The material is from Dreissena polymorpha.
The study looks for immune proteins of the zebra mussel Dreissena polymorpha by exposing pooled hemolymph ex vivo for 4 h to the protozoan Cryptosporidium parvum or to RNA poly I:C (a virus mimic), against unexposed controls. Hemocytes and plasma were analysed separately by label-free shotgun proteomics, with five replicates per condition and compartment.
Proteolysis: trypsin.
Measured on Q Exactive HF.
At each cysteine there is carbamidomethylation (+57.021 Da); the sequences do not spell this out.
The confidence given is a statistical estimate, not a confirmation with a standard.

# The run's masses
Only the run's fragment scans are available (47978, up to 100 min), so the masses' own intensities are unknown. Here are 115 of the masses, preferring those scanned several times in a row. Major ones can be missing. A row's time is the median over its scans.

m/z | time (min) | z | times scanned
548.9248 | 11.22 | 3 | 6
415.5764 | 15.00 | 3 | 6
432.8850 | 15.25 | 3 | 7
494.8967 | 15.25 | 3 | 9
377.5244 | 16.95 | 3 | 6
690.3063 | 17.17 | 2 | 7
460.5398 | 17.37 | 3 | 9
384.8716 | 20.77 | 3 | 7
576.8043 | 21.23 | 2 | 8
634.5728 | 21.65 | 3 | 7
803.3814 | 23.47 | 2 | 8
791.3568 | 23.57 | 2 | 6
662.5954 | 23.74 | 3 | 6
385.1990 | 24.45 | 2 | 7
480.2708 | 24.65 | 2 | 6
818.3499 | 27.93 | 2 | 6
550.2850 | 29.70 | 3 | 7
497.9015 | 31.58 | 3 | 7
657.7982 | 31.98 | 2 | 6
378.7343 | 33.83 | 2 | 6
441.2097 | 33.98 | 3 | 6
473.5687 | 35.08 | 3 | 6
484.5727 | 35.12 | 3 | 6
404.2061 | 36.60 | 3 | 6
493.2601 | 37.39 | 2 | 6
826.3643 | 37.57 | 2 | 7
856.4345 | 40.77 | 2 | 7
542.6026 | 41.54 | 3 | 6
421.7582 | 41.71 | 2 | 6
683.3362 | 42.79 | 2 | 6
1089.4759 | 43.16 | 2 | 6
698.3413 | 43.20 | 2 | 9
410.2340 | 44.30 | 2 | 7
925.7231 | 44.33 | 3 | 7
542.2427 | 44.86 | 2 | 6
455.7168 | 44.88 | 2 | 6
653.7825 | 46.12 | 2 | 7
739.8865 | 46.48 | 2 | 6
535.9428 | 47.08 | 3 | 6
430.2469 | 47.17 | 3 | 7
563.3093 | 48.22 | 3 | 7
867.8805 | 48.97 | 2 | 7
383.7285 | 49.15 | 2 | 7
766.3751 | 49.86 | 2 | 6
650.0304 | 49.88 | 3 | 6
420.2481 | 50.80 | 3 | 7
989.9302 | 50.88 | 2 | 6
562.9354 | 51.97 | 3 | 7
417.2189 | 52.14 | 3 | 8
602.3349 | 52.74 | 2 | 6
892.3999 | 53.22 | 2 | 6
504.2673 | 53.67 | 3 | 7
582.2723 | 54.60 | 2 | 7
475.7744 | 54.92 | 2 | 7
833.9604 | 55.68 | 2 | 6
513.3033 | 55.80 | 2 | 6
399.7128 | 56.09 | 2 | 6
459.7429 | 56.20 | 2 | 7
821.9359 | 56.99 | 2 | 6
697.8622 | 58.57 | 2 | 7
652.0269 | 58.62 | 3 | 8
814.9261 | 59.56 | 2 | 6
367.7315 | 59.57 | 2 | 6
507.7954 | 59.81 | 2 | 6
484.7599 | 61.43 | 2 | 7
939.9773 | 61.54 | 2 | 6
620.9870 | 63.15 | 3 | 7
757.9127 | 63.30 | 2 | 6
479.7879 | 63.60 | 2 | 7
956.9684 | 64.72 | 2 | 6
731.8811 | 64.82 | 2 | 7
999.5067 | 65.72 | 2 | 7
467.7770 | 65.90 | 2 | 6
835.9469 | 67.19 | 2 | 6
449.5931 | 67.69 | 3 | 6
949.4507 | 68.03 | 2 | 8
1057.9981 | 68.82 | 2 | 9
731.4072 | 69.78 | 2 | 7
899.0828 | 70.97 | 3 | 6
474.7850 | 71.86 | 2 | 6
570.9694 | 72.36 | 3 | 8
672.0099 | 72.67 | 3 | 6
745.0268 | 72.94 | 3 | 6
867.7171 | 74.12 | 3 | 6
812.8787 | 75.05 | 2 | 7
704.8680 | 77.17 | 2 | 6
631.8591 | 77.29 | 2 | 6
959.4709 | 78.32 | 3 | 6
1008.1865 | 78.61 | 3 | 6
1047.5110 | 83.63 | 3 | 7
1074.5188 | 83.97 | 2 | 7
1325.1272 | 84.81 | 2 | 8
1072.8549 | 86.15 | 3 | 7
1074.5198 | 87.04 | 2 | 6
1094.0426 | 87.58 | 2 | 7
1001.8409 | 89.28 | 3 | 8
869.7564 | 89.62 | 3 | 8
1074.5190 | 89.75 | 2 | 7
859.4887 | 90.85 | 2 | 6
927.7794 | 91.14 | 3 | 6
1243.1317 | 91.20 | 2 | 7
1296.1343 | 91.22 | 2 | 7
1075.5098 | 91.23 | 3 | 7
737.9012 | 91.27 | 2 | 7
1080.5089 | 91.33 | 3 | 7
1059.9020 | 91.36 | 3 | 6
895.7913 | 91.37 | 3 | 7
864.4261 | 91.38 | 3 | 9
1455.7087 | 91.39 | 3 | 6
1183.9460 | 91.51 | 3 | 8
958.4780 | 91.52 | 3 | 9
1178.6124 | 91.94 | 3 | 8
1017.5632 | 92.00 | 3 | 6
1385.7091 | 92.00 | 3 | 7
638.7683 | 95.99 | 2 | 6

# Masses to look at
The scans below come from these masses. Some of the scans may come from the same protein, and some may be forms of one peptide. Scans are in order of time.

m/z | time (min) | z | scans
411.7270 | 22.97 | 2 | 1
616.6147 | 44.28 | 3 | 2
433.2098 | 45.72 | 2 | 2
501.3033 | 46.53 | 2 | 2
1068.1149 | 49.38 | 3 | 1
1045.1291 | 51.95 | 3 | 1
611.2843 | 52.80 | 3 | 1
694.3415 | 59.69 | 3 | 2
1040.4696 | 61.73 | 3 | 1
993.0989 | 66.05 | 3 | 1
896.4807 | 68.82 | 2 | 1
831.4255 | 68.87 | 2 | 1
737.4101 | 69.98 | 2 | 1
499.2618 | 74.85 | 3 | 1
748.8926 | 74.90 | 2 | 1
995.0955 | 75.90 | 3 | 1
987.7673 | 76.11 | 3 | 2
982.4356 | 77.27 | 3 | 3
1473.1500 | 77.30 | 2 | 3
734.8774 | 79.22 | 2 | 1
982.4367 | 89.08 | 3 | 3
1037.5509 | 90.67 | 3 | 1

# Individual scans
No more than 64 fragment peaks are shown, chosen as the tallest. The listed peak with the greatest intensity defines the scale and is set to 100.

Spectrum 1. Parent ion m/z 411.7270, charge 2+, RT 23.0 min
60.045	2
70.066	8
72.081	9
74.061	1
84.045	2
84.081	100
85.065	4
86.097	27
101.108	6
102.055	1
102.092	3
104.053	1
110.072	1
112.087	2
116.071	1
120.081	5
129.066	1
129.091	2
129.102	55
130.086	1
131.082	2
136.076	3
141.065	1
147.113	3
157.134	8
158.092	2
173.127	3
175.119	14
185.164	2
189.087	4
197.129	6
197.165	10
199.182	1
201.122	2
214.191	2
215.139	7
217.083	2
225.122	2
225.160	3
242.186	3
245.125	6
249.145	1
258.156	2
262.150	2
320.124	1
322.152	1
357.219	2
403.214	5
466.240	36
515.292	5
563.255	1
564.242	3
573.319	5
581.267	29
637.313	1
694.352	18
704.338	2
What each peak is: imm(S) at 60.045, imm(K-NH3) at 84.081, imm(L/I) at 86.097, a1+ at 101.108, imm(R-NH3) at 112.087, imm(F) at 120.081, y1-NH3+ at 158.092, y1+ at 175.119, a2+ at 214.191, b2-NH3+ at 225.160, b2+ at 242.186, y2-NH3+ at 245.125, y2+ at 262.150, int. DGF at 320.124, prec-NH3++ at 403.214, y4+ at 466.240, y5-H2O+ at 563.255, y5-NH3+ at 564.242, y5+ at 581.267, y6+ at 694.352
Matches:
  KLDGFSR [99%]

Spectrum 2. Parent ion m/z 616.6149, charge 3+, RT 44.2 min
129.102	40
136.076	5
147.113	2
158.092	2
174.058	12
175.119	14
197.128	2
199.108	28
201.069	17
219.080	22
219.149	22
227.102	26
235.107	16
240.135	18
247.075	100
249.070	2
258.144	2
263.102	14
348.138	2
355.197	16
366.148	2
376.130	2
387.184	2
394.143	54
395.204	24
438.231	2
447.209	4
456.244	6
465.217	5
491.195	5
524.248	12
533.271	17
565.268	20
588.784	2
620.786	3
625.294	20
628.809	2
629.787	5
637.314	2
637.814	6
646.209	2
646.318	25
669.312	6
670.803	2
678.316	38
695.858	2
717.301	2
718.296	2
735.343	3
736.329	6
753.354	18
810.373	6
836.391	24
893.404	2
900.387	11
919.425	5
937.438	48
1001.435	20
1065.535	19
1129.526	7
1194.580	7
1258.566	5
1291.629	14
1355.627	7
What each peak is: imm(Y) at 136.076, y1-NH3+ at 158.092, y1+ at 175.119, int. VP at 197.128, int. PE-CO at 199.108, a2+ at 219.080, int. PE at 227.102, int. DF-CO at 235.107, int. EK-H2O at 240.135, b2+ at 247.075, int. EK at 258.144, int. DF at 263.102, int. PEK at 355.197, a3+ at 366.148, b3-H2O+ at 376.130, b3+ at 394.143, y3+ at 395.204, int. PEKT at 456.244, y4+ at 524.248, y9-CH4SO++ at 533.271, y9++ at 565.268, y10-H2O++ at 620.786, y5+ at 625.294, y10++ at 629.787, y11-CH4SO++ at 646.318, y11-H2O++ at 669.312, y11++ at 678.316, y6-H2O+ at 735.343, y6-NH3+ at 736.329, y6+ at 753.354, y7-CH4SO+ at 836.391, y7+ at 900.387, y8-CH4SO+ at 937.438, y8+ at 1001.435, y9-CH4SO+ at 1065.535, y9+ at 1129.526, y10-CH4SO+ at 1194.580, y10+ at 1258.566, y11-CH4SO+ at 1291.629, y11+ at 1355.627
Matches:
  MDFVPEKTM(ox)QTEGYR [99%]

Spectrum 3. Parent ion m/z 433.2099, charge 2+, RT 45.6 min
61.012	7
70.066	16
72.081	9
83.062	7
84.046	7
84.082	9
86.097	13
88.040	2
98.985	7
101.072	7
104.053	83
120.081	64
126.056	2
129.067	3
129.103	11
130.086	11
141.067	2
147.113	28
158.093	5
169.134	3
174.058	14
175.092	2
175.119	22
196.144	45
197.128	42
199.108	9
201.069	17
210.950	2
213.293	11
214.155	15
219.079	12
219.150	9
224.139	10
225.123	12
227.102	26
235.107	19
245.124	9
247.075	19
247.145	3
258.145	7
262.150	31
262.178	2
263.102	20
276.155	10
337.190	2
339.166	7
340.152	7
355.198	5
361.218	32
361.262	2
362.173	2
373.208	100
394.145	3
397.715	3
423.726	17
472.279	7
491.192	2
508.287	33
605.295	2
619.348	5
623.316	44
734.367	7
Compared with scan 2, this peptide measures about 982.42 Da lighter. Shared peaks include scan 2's b2+ and b3+. Shifted by that mass: scan 2's y9+ to 147.113 (y1+ here), y10+ to 276.155 (y2+ here), y11+ to 373.208 (y3+ here).
What each peak is: imm(P) at 70.066, imm(V) at 72.081, imm(E-H2O) at 84.046, imm(K-NH3) at 84.082, imm(D) at 88.040, imm(M) at 104.053, imm(F) at 120.081, y1-H2O+ at 129.103, y1-NH3+ at 130.086, y1+ at 147.113, int. VP-CO at 169.134, int. VP at 197.128, int. PE-CO at 199.108, a2+ at 219.079, int. FV-CO at 219.150, int. PE at 227.102, int. DF-CO at 235.107, b2+ at 247.075, int. FV at 247.145, y2-H2O+ at 258.145, int. DF at 263.102, y2+ at 276.155, y3-H2O+ at 355.198, int. DFV at 362.173, y3+ at 373.208, b3+ at 394.145, y4+ at 472.279, y5+ at 619.348, y6+ at 734.367
Matches:
  MDFVPEK [99%]

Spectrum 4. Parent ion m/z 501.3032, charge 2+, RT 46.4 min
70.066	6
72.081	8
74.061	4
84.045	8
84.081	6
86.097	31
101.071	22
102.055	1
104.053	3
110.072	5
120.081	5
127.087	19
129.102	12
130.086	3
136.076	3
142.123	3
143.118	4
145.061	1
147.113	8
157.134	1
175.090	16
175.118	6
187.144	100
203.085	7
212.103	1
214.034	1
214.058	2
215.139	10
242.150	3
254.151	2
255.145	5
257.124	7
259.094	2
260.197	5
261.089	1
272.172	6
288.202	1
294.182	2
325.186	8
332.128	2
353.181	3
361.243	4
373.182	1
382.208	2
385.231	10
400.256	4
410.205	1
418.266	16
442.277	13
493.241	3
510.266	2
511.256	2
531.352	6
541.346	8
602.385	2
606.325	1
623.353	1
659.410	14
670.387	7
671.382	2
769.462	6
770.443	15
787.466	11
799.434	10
What each peak is: a1+ at 74.061, imm(Q-NH3) at 84.045, imm(K-NH3) at 84.081, imm(L/I) at 86.097, imm(Q) at 101.071, y1-H2O+ at 129.102, y1-NH3+ at 130.086, y1+ at 147.113, a2+ at 187.144, b2+ at 215.139, int. IQ at 242.150, int. QGA at 257.124, y2+ at 260.197, b3-H2O+ at 325.186, y3+ at 361.243, b4-H2O+ at 382.208, y8-H2O++ at 385.231, y4-H2O+ at 400.256, y4+ at 418.266, y5+ at 531.352, y6+ at 602.385, b7-H2O+ at 623.353, y7+ at 659.410, y8-H2O+ at 769.462, y8-NH3+ at 770.443, y8+ at 787.466
Matches:
  TIQGAIGTLK [99%]

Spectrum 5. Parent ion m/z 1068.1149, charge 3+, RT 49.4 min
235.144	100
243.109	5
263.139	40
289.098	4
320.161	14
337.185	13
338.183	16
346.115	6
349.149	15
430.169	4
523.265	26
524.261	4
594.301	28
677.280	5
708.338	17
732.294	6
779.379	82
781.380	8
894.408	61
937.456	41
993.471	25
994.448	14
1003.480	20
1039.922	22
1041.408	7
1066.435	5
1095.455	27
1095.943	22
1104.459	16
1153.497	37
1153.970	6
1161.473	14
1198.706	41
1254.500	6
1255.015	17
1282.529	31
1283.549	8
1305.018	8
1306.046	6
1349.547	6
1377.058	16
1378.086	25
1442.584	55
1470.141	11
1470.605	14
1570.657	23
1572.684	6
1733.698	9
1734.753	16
What each peak is: -
Matches: no reliable match

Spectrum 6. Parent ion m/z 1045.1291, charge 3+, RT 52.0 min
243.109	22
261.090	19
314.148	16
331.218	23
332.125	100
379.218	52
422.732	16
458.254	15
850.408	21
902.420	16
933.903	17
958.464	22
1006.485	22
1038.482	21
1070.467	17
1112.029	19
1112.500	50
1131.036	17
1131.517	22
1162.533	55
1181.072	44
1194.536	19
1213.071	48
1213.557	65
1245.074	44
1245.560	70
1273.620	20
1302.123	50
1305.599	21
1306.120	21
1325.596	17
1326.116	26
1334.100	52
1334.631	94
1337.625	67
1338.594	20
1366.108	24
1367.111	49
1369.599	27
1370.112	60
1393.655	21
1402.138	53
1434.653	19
What each peak is: int. GGQ at 243.109, y2+ at 331.218, b3+ at 332.125, y6++ at 379.218, y7++ at 422.732, y8++ at 458.254, y18-CH4SO++ at 1038.482, y18++ at 1070.467, y20-CH4SO++ at 1162.533, y20++ at 1194.536, y21++ at 1245.074, y24++ at 1366.108
Matches:
  AMEAGGQTTFCLQM(ox)ENM(ox)ASQASPSIERR [90%]

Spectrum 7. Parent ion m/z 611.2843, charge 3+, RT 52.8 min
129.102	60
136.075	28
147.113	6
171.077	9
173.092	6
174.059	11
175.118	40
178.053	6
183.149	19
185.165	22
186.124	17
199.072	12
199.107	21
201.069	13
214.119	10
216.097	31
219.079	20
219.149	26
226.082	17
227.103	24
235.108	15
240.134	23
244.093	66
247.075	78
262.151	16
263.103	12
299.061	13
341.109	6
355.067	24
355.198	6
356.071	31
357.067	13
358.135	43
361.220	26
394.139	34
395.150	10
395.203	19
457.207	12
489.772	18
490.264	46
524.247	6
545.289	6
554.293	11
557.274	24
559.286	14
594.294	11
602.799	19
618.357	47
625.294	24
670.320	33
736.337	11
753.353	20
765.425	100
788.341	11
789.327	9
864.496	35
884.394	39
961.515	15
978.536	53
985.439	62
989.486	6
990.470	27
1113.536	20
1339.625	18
Against scan 2, this peptide measures about 15.99 Da lighter. Shared peaks include that scan's b2+, b3+, y1+, y3+, y4+, y5+ and y6+. Moved by the same mass, divided by the ion's charge: that scan's y7+ to 884.394, y8+ to 985.439, y9+ to 1113.536, y9++ to 557.274, y11+ to 1339.625.
What each peak is: imm(Y) at 136.075, y1+ at 175.118, a2+ at 219.079, b2+ at 247.075, int. PEK at 355.198, b3+ at 394.139, y3+ at 395.203, y4+ at 524.247, y9++ at 557.274, y5+ at 625.294, y11++ at 670.320, y6+ at 753.353, y7+ at 884.394, y8+ at 985.439, y9+ at 1113.536, y11+ at 1339.625
Matches:
  MDFVPEKTMQTEGYR [99%]

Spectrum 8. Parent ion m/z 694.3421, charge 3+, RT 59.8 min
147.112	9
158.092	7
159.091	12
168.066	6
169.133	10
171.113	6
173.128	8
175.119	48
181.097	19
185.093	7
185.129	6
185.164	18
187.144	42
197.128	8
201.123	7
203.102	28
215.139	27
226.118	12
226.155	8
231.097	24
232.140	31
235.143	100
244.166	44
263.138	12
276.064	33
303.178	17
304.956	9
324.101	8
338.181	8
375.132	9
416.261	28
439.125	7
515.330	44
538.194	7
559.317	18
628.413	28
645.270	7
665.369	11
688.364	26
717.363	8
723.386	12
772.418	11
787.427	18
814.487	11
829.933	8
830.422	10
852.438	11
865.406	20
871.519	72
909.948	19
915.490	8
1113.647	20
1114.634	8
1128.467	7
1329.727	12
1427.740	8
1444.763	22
What each peak is: y1-NH3+ at 158.092, imm(W) at 159.091, y1+ at 175.119, a2+ at 235.143, b2+ at 263.138, int. CD at 276.064, y2+ at 303.178, int. YC at 324.101, int. CDV at 375.132, y3+ at 416.261, int. YCD at 439.125, y4+ at 515.330, b4+ at 538.194, y5+ at 628.413, y11++ at 665.369, y13++ at 772.418, y6+ at 814.487, y14++ at 829.933, y7+ at 871.519, y15++ at 909.948, y9+ at 1113.647, y11+ at 1329.727, y12-NH3+ at 1427.740, y12+ at 1444.763
Matches:
  VYCDVDSENKGWIVIQR [99%]

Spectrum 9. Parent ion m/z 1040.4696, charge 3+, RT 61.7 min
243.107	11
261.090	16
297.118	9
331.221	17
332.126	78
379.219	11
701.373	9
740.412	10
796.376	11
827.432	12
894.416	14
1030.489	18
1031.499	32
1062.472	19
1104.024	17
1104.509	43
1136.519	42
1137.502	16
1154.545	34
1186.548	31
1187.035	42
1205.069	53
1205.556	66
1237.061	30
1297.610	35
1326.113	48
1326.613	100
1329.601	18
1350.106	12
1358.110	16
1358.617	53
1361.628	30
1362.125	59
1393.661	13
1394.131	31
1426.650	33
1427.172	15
What each peak is: int. GGQ at 243.107, y2+ at 331.221, b3+ at 332.126, y6++ at 379.219, y6-NH3+ at 740.412, y14++ at 796.376, y7-NH3+ at 827.432, y18-CH4SO++ at 1030.489, y18++ at 1062.472, y20-CH4SO++ at 1154.545, y20++ at 1186.548, y21-CH4SO++ at 1205.069, y21++ at 1237.061, y23-CH4SO++ at 1297.610, y24-CH4SO++ at 1326.113, y24-CH4SO++ 13C at 1326.613, y23++ at 1329.601, y24++ at 1358.110, y24++ 13C at 1358.617
Matches:
  AMEAGGQTTFCLQMENM(ox)ASQASPSIERR via the M+2 peak [75%]
  AMEAGGQTTFCLQM(ox)ENMASQASPSIERR via the M+2 peak [10%]
Localization is not certain.

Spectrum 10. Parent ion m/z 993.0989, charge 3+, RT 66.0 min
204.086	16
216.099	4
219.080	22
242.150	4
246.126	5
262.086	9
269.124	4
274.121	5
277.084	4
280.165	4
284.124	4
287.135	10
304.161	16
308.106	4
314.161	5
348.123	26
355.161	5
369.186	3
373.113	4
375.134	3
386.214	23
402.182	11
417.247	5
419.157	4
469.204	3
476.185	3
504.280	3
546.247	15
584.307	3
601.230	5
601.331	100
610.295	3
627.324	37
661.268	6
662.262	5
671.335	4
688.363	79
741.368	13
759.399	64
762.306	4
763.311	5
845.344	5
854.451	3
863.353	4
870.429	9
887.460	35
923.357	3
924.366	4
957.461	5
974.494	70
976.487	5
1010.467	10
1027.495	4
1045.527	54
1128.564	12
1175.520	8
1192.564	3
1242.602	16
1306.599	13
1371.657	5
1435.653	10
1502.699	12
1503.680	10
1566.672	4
What each peak is: int. SQ at 216.099, b2+ at 219.080, int. LQ at 242.150, int. CL-CO at 246.126, int. NM(ox) at 262.086, int. CL at 274.121, int. M(ox)E at 277.084, b3-CH4SO+ at 284.124, y2-NH3+ at 287.135, y2+ at 304.161, int. FC at 308.106, b3+ at 348.123, b4-CH4SO+ at 355.161, int. MEN at 375.134, int. CLQ at 402.182, y3+ at 417.247, b4+ at 419.157, b6-CH4SO+ at 469.204, b5+ at 476.185, y4+ at 504.280, y5-NH3+ at 584.307, y5+ at 601.331, b7+ at 661.268, y6-NH3+ at 671.335, y6+ at 688.363, y7+ at 759.399, b8+ at 762.306, b9-H2O+ at 845.344, b9+ at 863.353, y8-NH3+ at 870.429, y8+ at 887.460, y9-NH3+ at 957.461, y9+ at 974.494, y10+ at 1045.527, y11-CH4SO+ at 1128.564, y11-NH3+ at 1175.520, y11+ at 1192.564, y12-CH4SO+ at 1242.602, y12+ at 1306.599, y13-CH4SO+ at 1371.657, y13+ at 1435.653, y14-CH4SO+ at 1502.699, y14+ at 1566.672
Matches:
  AM(ox)EAGGQTTFCLQMENM(ox)ASQASPSIER [99%]

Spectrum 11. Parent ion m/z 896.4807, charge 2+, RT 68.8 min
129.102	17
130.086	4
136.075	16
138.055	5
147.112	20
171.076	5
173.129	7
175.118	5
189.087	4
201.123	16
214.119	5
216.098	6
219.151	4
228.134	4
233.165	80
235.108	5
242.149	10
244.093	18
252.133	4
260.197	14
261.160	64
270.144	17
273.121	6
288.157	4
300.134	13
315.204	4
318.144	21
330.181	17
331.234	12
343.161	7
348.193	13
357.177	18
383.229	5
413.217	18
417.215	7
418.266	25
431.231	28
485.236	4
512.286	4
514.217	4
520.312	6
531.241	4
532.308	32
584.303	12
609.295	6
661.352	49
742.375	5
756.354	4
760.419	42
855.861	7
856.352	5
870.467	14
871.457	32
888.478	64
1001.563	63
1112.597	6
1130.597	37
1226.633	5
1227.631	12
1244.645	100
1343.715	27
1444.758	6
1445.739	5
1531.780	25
What each peak is: y1-H2O+ at 129.102, y1-NH3+ at 130.086, y1+ at 147.112, int. ST-H2O at 171.076, int. TV-CO at 173.129, int. ST at 189.087, int. TV at 201.123, int. VN at 214.119, int. NE-CO at 216.098, int. QV at 228.134, a2+ at 233.165, int. FS at 235.108, int. IQ at 242.149, int. NE at 244.093, y2+ at 260.197, b2+ at 261.160, int. STV-H2O at 270.144, int. NSA at 273.121, int. STV at 288.157, b3-H2O+ at 330.181, y3+ at 331.234, int. VNE at 343.161, b3+ at 348.193, int. NEI at 357.177, y4+ at 418.266, b4-H2O+ at 431.231, int. NEIQ at 485.236, y5+ at 532.308, y6+ at 661.352, y7+ at 760.419, y8-H2O+ at 870.467, y8-NH3+ at 871.457, y8+ at 888.478, y9+ at 1001.563, y10-H2O+ at 1112.597, y10+ at 1130.597, y11-H2O+ at 1226.633, y11-NH3+ at 1227.631, y11+ at 1244.645, y12+ at 1343.715, y13+ at 1444.758
Matches:
  LFSTVNEIQVENSALK [99%]

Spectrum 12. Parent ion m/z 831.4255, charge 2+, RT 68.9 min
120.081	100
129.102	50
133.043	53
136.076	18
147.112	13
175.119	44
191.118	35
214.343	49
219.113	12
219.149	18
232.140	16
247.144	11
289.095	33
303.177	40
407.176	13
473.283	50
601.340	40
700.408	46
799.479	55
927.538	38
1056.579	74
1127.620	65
What each peak is: imm(F) at 120.081, imm(C(cam)) at 133.043, y1+ at 175.119, a2+ at 219.149, y2+ at 232.140, b2+ at 247.144, int. CQ at 289.095, y3+ at 303.177, b3+ at 407.176, y5+ at 473.283, y6+ at 601.340, y7+ at 700.408, y8+ at 799.479, y9+ at 927.538, y10+ at 1056.579, y11+ at 1127.620
Matches:
  VFCQAEQVVQGIAGR [75%]

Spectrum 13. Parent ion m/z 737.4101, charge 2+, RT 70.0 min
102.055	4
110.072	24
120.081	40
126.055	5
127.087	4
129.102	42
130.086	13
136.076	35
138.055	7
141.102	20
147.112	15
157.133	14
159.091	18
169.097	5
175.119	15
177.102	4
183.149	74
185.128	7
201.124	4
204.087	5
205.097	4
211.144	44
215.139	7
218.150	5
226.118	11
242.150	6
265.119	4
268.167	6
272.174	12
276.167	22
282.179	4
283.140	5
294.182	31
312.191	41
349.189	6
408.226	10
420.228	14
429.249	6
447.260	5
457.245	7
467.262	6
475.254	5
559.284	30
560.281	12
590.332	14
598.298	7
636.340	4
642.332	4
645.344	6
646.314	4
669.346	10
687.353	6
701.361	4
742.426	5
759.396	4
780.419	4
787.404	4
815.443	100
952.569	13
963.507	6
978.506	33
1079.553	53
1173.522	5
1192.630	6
What each peak is: y1-H2O+ at 129.102, y1-NH3+ at 130.086, imm(Y) at 136.076, y1+ at 147.112, a2+ at 157.133, b2+ at 185.128, y2-NH3+ at 201.124, y2+ at 218.150, int. GLA at 242.150, b3+ at 282.179, int. PQG at 283.140, int. PLT-H2O at 294.182, int. PLT at 312.191, y3+ at 349.189, y8++ at 408.226, y4+ at 420.228, int. PQGLA at 467.262, int. PLTY at 475.254, y6+ at 590.332, int. PQGLAM at 598.298, y12-H2O++ at 636.340, y12++ at 645.344, y7-NH3+ at 701.361, y8+ at 815.443, y9+ at 978.506, y10+ at 1079.553, y11+ at 1192.630
Matches:
  LAPLTYPQGLAMAK [99%]

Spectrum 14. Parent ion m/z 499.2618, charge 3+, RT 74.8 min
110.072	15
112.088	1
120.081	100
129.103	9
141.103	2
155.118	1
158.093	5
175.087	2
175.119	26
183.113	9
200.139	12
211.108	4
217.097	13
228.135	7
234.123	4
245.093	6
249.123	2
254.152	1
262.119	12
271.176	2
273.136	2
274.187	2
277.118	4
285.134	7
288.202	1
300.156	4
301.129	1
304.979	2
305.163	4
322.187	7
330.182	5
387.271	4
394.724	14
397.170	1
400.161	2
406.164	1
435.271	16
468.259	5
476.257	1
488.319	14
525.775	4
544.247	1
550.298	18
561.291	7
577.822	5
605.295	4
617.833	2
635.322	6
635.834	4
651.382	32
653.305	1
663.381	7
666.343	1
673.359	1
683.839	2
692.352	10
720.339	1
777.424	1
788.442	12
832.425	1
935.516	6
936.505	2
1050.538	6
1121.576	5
What each peak is: imm(H) at 110.072, imm(R-NH3) at 112.088, imm(F) at 120.081, y1-NH3+ at 158.093, y1+ at 175.119, int. NL-CO at 200.139, int. NL at 228.135, a2+ at 234.123, b2-NH3+ at 245.093, b2+ at 262.119, y2-NH3+ at 271.176, int. HY-CO at 273.136, int. FH at 285.134, y2+ at 288.202, int. LAD at 300.156, int. HY at 301.129, y3+ at 387.271, y6++ at 394.724, int. DFH at 400.161, y7++ at 468.259, y4+ at 488.319, y8++ at 525.775, y9++ at 561.291, y10++ at 617.833, y5+ at 651.382, y11-NH3++ at 666.343, y6+ at 788.442, y7+ at 935.516, y8+ at 1050.538, y9+ at 1121.576
Matches:
  FNLADFHYTVLR [99%]

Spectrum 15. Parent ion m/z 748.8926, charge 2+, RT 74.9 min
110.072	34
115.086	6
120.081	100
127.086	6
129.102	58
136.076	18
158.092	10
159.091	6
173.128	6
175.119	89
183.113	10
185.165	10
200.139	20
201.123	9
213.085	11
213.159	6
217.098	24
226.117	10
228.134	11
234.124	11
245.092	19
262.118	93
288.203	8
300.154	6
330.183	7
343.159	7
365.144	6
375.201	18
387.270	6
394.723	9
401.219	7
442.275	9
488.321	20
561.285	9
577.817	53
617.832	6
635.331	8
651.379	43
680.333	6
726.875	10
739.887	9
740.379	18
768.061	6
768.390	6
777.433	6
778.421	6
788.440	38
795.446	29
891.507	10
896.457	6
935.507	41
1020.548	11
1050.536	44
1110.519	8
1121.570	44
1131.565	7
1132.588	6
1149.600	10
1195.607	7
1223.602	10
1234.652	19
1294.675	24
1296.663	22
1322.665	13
What each peak is: imm(H) at 110.072, imm(F) at 120.081, imm(Y) at 136.076, y1-NH3+ at 158.092, int. TV-CO at 173.128, y1+ at 175.119, int. TV-H2O at 183.113, int. VL-CO at 185.165, int. NL-CO at 200.139, int. TV at 201.123, int. VL at 213.159, int. NL at 228.134, a2+ at 234.124, b2-NH3+ at 245.092, b2+ at 262.118, y2+ at 288.203, int. LAD at 300.154, b3+ at 375.201, y3+ at 387.270, y6++ at 394.723, y4+ at 488.321, y9++ at 561.285, y10++ at 617.832, y5+ at 651.379, y6+ at 788.440, y7+ at 935.507, y8+ at 1050.536, y9+ at 1121.570, y10+ at 1234.652
Matches:
  FNLADFHYTVLR via the M+1 peak [99%]

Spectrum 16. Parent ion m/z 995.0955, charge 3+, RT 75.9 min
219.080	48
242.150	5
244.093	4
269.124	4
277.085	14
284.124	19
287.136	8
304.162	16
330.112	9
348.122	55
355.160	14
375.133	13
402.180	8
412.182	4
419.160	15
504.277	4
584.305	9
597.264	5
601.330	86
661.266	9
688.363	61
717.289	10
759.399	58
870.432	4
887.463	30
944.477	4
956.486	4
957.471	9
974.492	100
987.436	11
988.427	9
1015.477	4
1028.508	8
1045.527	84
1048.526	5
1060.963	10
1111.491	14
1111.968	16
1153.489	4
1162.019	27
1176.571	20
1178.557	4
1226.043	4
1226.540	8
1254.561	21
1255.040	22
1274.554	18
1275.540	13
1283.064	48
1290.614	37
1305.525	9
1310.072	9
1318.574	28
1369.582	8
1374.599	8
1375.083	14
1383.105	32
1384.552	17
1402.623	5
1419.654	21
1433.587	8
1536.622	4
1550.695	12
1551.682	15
What each peak is: -
Matches: no peptide assigned

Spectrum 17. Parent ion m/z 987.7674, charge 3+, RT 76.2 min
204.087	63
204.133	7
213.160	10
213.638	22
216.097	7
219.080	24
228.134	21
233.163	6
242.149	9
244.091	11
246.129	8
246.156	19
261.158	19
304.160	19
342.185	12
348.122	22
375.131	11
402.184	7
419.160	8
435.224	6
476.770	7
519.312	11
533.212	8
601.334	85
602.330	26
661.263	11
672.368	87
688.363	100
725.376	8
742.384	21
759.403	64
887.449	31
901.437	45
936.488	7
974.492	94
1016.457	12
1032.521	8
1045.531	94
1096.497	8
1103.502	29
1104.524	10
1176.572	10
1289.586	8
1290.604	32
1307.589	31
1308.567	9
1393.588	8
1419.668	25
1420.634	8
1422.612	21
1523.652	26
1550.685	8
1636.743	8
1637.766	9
Relative to scan 10, the neutral mass is about 15.99 Da lighter. Recurring here: scan 10's b7+, y2+, y5+, y6+, y7+, y8+, y9+ and y10+. Moved by the same mass: scan 10's y11+ to 1176.572, y12+ to 1290.604, y13+ to 1419.668, y14+ to 1550.685.
What each peak is: int. SQ at 216.097, b2+ at 219.080, int. LQ at 242.149, y2+ at 304.160, b3+ at 348.122, int. MEN at 375.131, int. CLQ at 402.184, b4+ at 419.160, y8-H2O++ at 435.224, b6+ at 533.212, y5+ at 601.334, b7+ at 661.263, y6+ at 688.363, y7-NH3+ at 742.384, y7+ at 759.403, y8+ at 887.449, y9+ at 974.492, y10+ at 1045.531, y11+ at 1176.572, y12+ at 1290.604, y24++ at 1307.589, b13-H2O+ at 1393.588, y13+ at 1419.668, y14+ at 1550.685
Matches:
  AM(ox)EAGGQTTFCLQMENMASQASPSIER [99%]

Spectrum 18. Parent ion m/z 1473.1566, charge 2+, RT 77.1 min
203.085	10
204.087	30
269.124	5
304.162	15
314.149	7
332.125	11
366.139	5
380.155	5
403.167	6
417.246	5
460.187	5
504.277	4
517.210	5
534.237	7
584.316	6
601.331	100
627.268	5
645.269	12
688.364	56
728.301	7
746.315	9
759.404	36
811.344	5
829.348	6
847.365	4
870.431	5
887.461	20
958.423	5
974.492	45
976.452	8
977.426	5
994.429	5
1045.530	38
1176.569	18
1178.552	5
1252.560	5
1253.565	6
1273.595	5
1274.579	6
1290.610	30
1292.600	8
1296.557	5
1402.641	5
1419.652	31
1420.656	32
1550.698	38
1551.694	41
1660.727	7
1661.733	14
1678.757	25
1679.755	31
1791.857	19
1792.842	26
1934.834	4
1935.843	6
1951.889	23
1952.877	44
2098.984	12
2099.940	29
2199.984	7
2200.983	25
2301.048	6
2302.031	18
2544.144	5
Relative to scan 17, this peptide measures about 15.98 Da lighter. The peaks in common include scan 17's y7+, y8+, y9+, y10+, y11+, y12+, y13+ and y14+. Shifted by that mass: scan 17's b7+ to 645.269.
What each peak is: b2+ at 203.085, y2+ at 304.162, int. AGGQ at 314.149, b3+ at 332.125, b4+ at 403.167, y3+ at 417.246, b5+ at 460.187, y4+ at 504.277, b6+ at 517.210, y5+ at 601.331, b7+ at 645.269, y6+ at 688.364, b8-H2O+ at 728.301, b8+ at 746.315, y7+ at 759.404, b9-H2O+ at 829.348, b9+ at 847.365, y8-NH3+ at 870.431, y8+ at 887.461, y9+ at 974.492, y17++ at 976.452, b10+ at 994.429, y10+ at 1045.530, y11+ at 1176.569, y12-NH3+ at 1273.595, y12+ at 1290.610, y13-NH3+ at 1402.641, y13+ at 1419.652, y13+ 13C at 1420.656, y14+ at 1550.698, y14+ 13C at 1551.694, y15-H2O+ at 1660.727, y15-NH3+ at 1661.733, y15+ at 1678.757, y15+ 13C at 1679.755, y16+ at 1791.857, y17-NH3+ at 1934.834, y17-NH3+ 13C at 1935.843, y17+ at 1951.889, y17+ 13C at 1952.877, y19+ at 2199.984, y20+ at 2301.048
Matches:
  AMEAGGQTTFCLQMENMASQASPSIER [90%]

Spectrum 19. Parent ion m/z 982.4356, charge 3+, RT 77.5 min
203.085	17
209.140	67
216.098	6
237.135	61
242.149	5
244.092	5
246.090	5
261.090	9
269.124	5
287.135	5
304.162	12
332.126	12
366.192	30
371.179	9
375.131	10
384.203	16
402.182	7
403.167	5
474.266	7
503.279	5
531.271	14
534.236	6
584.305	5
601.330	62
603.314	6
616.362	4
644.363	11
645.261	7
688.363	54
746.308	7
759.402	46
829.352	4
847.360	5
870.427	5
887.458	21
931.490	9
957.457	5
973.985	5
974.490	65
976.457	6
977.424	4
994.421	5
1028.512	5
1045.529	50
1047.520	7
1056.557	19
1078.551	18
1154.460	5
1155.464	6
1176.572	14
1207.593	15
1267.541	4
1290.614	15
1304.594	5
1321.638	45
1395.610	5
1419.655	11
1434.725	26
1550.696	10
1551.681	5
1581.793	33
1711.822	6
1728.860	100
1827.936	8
Same neutral mass as scan 18, at another charge and at about the same time. Shared peaks include scan 18's y7+, y8+, y9+, y10+, y11+, y12+, y13+ and y14+.
What each peak is: b2+ at 203.085, int. SQ at 216.098, int. LQ at 242.149, int. EN at 244.092, int. NM at 246.090, int. ME at 261.090, y2-NH3+ at 287.135, y2+ at 304.162, b3+ at 332.126, int. MEN at 375.131, int. CLQ at 402.182, b4+ at 403.167, y5-NH3+ at 584.305, y5+ at 601.330, b7+ at 645.261, y6+ at 688.363, b8+ at 746.308, y7+ at 759.402, b9-H2O+ at 829.352, b9+ at 847.360, y8-NH3+ at 870.427, y8+ at 887.458, y9-NH3+ at 957.457, y9+ at 974.490, b10+ at 994.421, y10-NH3+ at 1028.512, y10+ at 1045.529, b11+ at 1154.460, b11+ 13C at 1155.464, y11+ at 1176.572, b12+ at 1267.541, y12+ at 1290.614, b13+ at 1395.610, y13+ at 1419.655, y14+ at 1550.696
Matches:
  AMEAGGQTTFCLQMENMASQASPSIER [99%]

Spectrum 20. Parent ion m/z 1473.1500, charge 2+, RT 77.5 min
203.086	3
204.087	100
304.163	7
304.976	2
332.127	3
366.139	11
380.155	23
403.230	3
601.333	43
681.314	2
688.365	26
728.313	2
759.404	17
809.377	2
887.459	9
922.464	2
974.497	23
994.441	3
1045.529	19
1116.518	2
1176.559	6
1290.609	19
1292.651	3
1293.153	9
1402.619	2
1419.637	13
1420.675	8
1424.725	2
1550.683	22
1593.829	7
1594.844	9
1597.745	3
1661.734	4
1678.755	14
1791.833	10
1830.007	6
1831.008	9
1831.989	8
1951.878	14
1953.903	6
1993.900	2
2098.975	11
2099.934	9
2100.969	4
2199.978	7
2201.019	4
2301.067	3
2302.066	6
The same neutral mass as scan 19, at another charge and at about the same time. Recurring here: that scan's y7+, y8+, y9+, y10+, y11+, y12+, y13+ and y14+.
What each peak is: b2+ at 203.086, y2+ at 304.163, b3+ at 332.127, y5+ at 601.333, y6+ at 688.365, b8-H2O+ at 728.313, y7+ at 759.404, y8+ at 887.459, y9+ at 974.497, b10+ at 994.441, y10+ at 1045.529, y11+ at 1176.559, y12+ at 1290.609, y13-NH3+ at 1402.619, y13+ at 1419.637, y14+ at 1550.683, y15-NH3+ at 1661.734, y15+ at 1678.755, y16+ at 1791.833, y17+ at 1951.878, y18+ at 2098.975, y19+ at 2199.978, y20+ at 2301.067, y20+ 13C at 2302.066
Matches:
  AMEAGGQTTFCLQMENMASQASPSIER [99%]

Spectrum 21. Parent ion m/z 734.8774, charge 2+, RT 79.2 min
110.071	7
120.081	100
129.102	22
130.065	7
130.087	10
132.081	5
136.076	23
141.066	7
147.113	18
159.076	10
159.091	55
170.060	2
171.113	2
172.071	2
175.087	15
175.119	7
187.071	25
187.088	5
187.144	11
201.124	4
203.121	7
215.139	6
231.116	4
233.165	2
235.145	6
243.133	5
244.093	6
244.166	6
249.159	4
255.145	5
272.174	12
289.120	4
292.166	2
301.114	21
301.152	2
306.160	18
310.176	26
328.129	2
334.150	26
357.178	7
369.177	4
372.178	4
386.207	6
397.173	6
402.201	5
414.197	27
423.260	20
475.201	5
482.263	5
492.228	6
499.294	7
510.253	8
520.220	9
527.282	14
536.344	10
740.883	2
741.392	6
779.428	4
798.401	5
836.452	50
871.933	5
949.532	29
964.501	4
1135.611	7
What each peak is: imm(F) at 120.081, y1-H2O+ at 129.102, y1-NH3+ at 130.087, imm(Y) at 136.076, y1+ at 147.113, a2+ at 159.076, imm(W) at 159.091, int. LG at 171.113, int. GN at 172.071, b2+ at 187.071, int. EI-CO at 215.139, int. EI at 243.133, int. NE at 244.093, y2-H2O+ at 292.166, int. GNE at 301.114, y2+ at 310.176, int. NEI at 357.178, int. LGNE at 414.197, y3+ at 423.260, b4+ at 520.220, y4+ at 536.344, y6+ at 779.428, y7+ at 836.452, y8+ at 949.532, y9+ at 1135.611
Matches:
  GEFWLGNEIIYK [99%]

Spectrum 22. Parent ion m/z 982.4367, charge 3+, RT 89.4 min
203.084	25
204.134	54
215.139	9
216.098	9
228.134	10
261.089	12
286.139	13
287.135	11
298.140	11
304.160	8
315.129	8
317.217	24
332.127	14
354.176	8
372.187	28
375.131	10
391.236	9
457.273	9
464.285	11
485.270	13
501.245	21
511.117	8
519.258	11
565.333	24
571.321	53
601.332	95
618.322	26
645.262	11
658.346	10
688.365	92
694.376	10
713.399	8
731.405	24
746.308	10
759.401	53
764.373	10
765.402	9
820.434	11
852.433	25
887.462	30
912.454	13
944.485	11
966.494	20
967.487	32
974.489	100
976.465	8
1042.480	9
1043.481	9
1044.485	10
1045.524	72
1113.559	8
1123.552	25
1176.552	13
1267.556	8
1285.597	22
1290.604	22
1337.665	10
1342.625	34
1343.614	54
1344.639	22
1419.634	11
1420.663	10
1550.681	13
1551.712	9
The same neutral mass as scan 20, at another charge, but 12 min later. Recurring here: scan 20's y7+, y8+, y9+, y10+, y11+, y12+, y13+ and y14+.
What each peak is: b2+ at 203.084, int. SQ at 216.098, int. ME at 261.089, y2-NH3+ at 287.135, y2+ at 304.160, int. EAGG at 315.129, b3+ at 332.127, int. MEN at 375.131, y5+ at 601.332, b7+ at 645.262, y6+ at 688.365, b8+ at 746.308, y7+ at 759.401, y8+ at 887.462, y9+ at 974.489, y10+ at 1045.524, y11+ at 1176.552, b12+ at 1267.556, y12+ at 1290.604, y13+ at 1419.634, y14+ at 1550.681
Matches:
  AMEAGGQTTFCLQMENMASQASPSIER [99%]

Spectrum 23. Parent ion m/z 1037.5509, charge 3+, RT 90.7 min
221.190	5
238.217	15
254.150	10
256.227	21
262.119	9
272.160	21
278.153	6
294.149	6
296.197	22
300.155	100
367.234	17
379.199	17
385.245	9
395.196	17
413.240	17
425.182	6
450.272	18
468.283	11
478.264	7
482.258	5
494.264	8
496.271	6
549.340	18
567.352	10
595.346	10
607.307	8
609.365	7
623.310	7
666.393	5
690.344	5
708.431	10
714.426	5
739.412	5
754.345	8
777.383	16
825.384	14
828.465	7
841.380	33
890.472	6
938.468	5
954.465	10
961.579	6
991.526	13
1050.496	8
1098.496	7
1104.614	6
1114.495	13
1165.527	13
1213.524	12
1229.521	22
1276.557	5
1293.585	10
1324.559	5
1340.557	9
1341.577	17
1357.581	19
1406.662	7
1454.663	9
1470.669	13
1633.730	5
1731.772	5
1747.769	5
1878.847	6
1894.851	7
What each peak is: -
Matches: unidentified

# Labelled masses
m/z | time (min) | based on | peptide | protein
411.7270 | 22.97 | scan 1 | KLDGFSR | Sushi domain-containing protein (A0A9D4CBD6)
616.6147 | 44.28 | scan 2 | MDFVPEKTM(ox)QTEGYR | Uncharacterized protein (A0A9D4LS11)
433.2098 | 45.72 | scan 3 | MDFVPEK | Uncharacterized protein (A0A9D4LS11)
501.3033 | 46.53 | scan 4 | TIQGAIGTLK | Uncharacterized protein (A0A9D4R4L8)
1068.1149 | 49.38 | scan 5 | not assigned | -
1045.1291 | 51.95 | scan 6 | AMEAGGQTTFCLQM(ox)ENM(ox)ASQASPSIERR | Uncharacterized protein (A0A9D4K8L4)
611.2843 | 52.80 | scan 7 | MDFVPEKTMQTEGYR | Uncharacterized protein (A0A9D4LS11)
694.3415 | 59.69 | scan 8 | VYCDVDSENKGWIVIQR | Fibrinogen C-terminal domain-containing protein (A0A9D4J1J3)
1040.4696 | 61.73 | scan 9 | AMEAGGQTTFCLQMENM(ox)ASQASPSIERR via the M+2 peak (site uncertain) | Uncharacterized protein (A0A9D4K8L4)
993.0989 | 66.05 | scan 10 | AM(ox)EAGGQTTFCLQMENM(ox)ASQASPSIER | Uncharacterized protein (A0A9D4K8L4)
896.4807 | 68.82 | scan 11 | LFSTVNEIQVENSALK | Sushi domain-containing protein (A0A9D4CBD6)
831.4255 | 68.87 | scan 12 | VFCQAEQVVQGIAGR (uncertain) | -
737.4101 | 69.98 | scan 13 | LAPLTYPQGLAMAK | Ras-related C3 botulinum toxin substrate 1 (A0A9D4MBW9)
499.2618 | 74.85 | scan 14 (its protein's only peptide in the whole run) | FNLADFHYTVLR | DUF885 domain-containing protein (A0A9D4DPP3) (rests on one peptide)
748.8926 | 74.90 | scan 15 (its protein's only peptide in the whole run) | FNLADFHYTVLR via the M+1 peak | DUF885 domain-containing protein (A0A9D4DPP3) (rests on one peptide)
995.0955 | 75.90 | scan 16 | not assigned | -
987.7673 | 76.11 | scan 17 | AM(ox)EAGGQTTFCLQMENMASQASPSIER | Uncharacterized protein (A0A9D4K8L4)
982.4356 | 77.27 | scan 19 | AMEAGGQTTFCLQMENMASQASPSIER | Uncharacterized protein (A0A9D4K8L4)
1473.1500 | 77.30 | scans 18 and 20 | AMEAGGQTTFCLQMENMASQASPSIER | Uncharacterized protein (A0A9D4K8L4)
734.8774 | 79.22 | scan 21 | GEFWLGNEIIYK | Fibrinogen C-terminal domain-containing protein (A0A9D4J1J3)
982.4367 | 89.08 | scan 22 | AMEAGGQTTFCLQMENMASQASPSIER | Uncharacterized protein (A0A9D4K8L4)
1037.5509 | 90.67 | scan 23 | not assigned | -

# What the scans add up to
- Scans 1 and 11: 2 peptides of Sushi domain-containing protein (DPMN_063410, A0A9D4CBD6). These scans cover residues 105-120 and 317-323 of its 411 residues.
- Scans 2, 3 and 7: 2 peptides of Uncharacterized protein (DPMN_026955, A0A9D4LS11). These scans cover residues 1-15 of its 84 residues.
- Scans 6, 9, 10, 17, 18, 19, 20 and 22: 2 peptides of Uncharacterized protein (DPMN_108185, A0A9D4K8L4). These scans cover residues 4-31 of its 67 residues.
- Scans 8 and 21: 2 peptides of Fibrinogen C-terminal domain-containing protein (DPMN_145812, A0A9D4J1J3). These scans cover residues 127-143 and 167-178 of its 309 residues.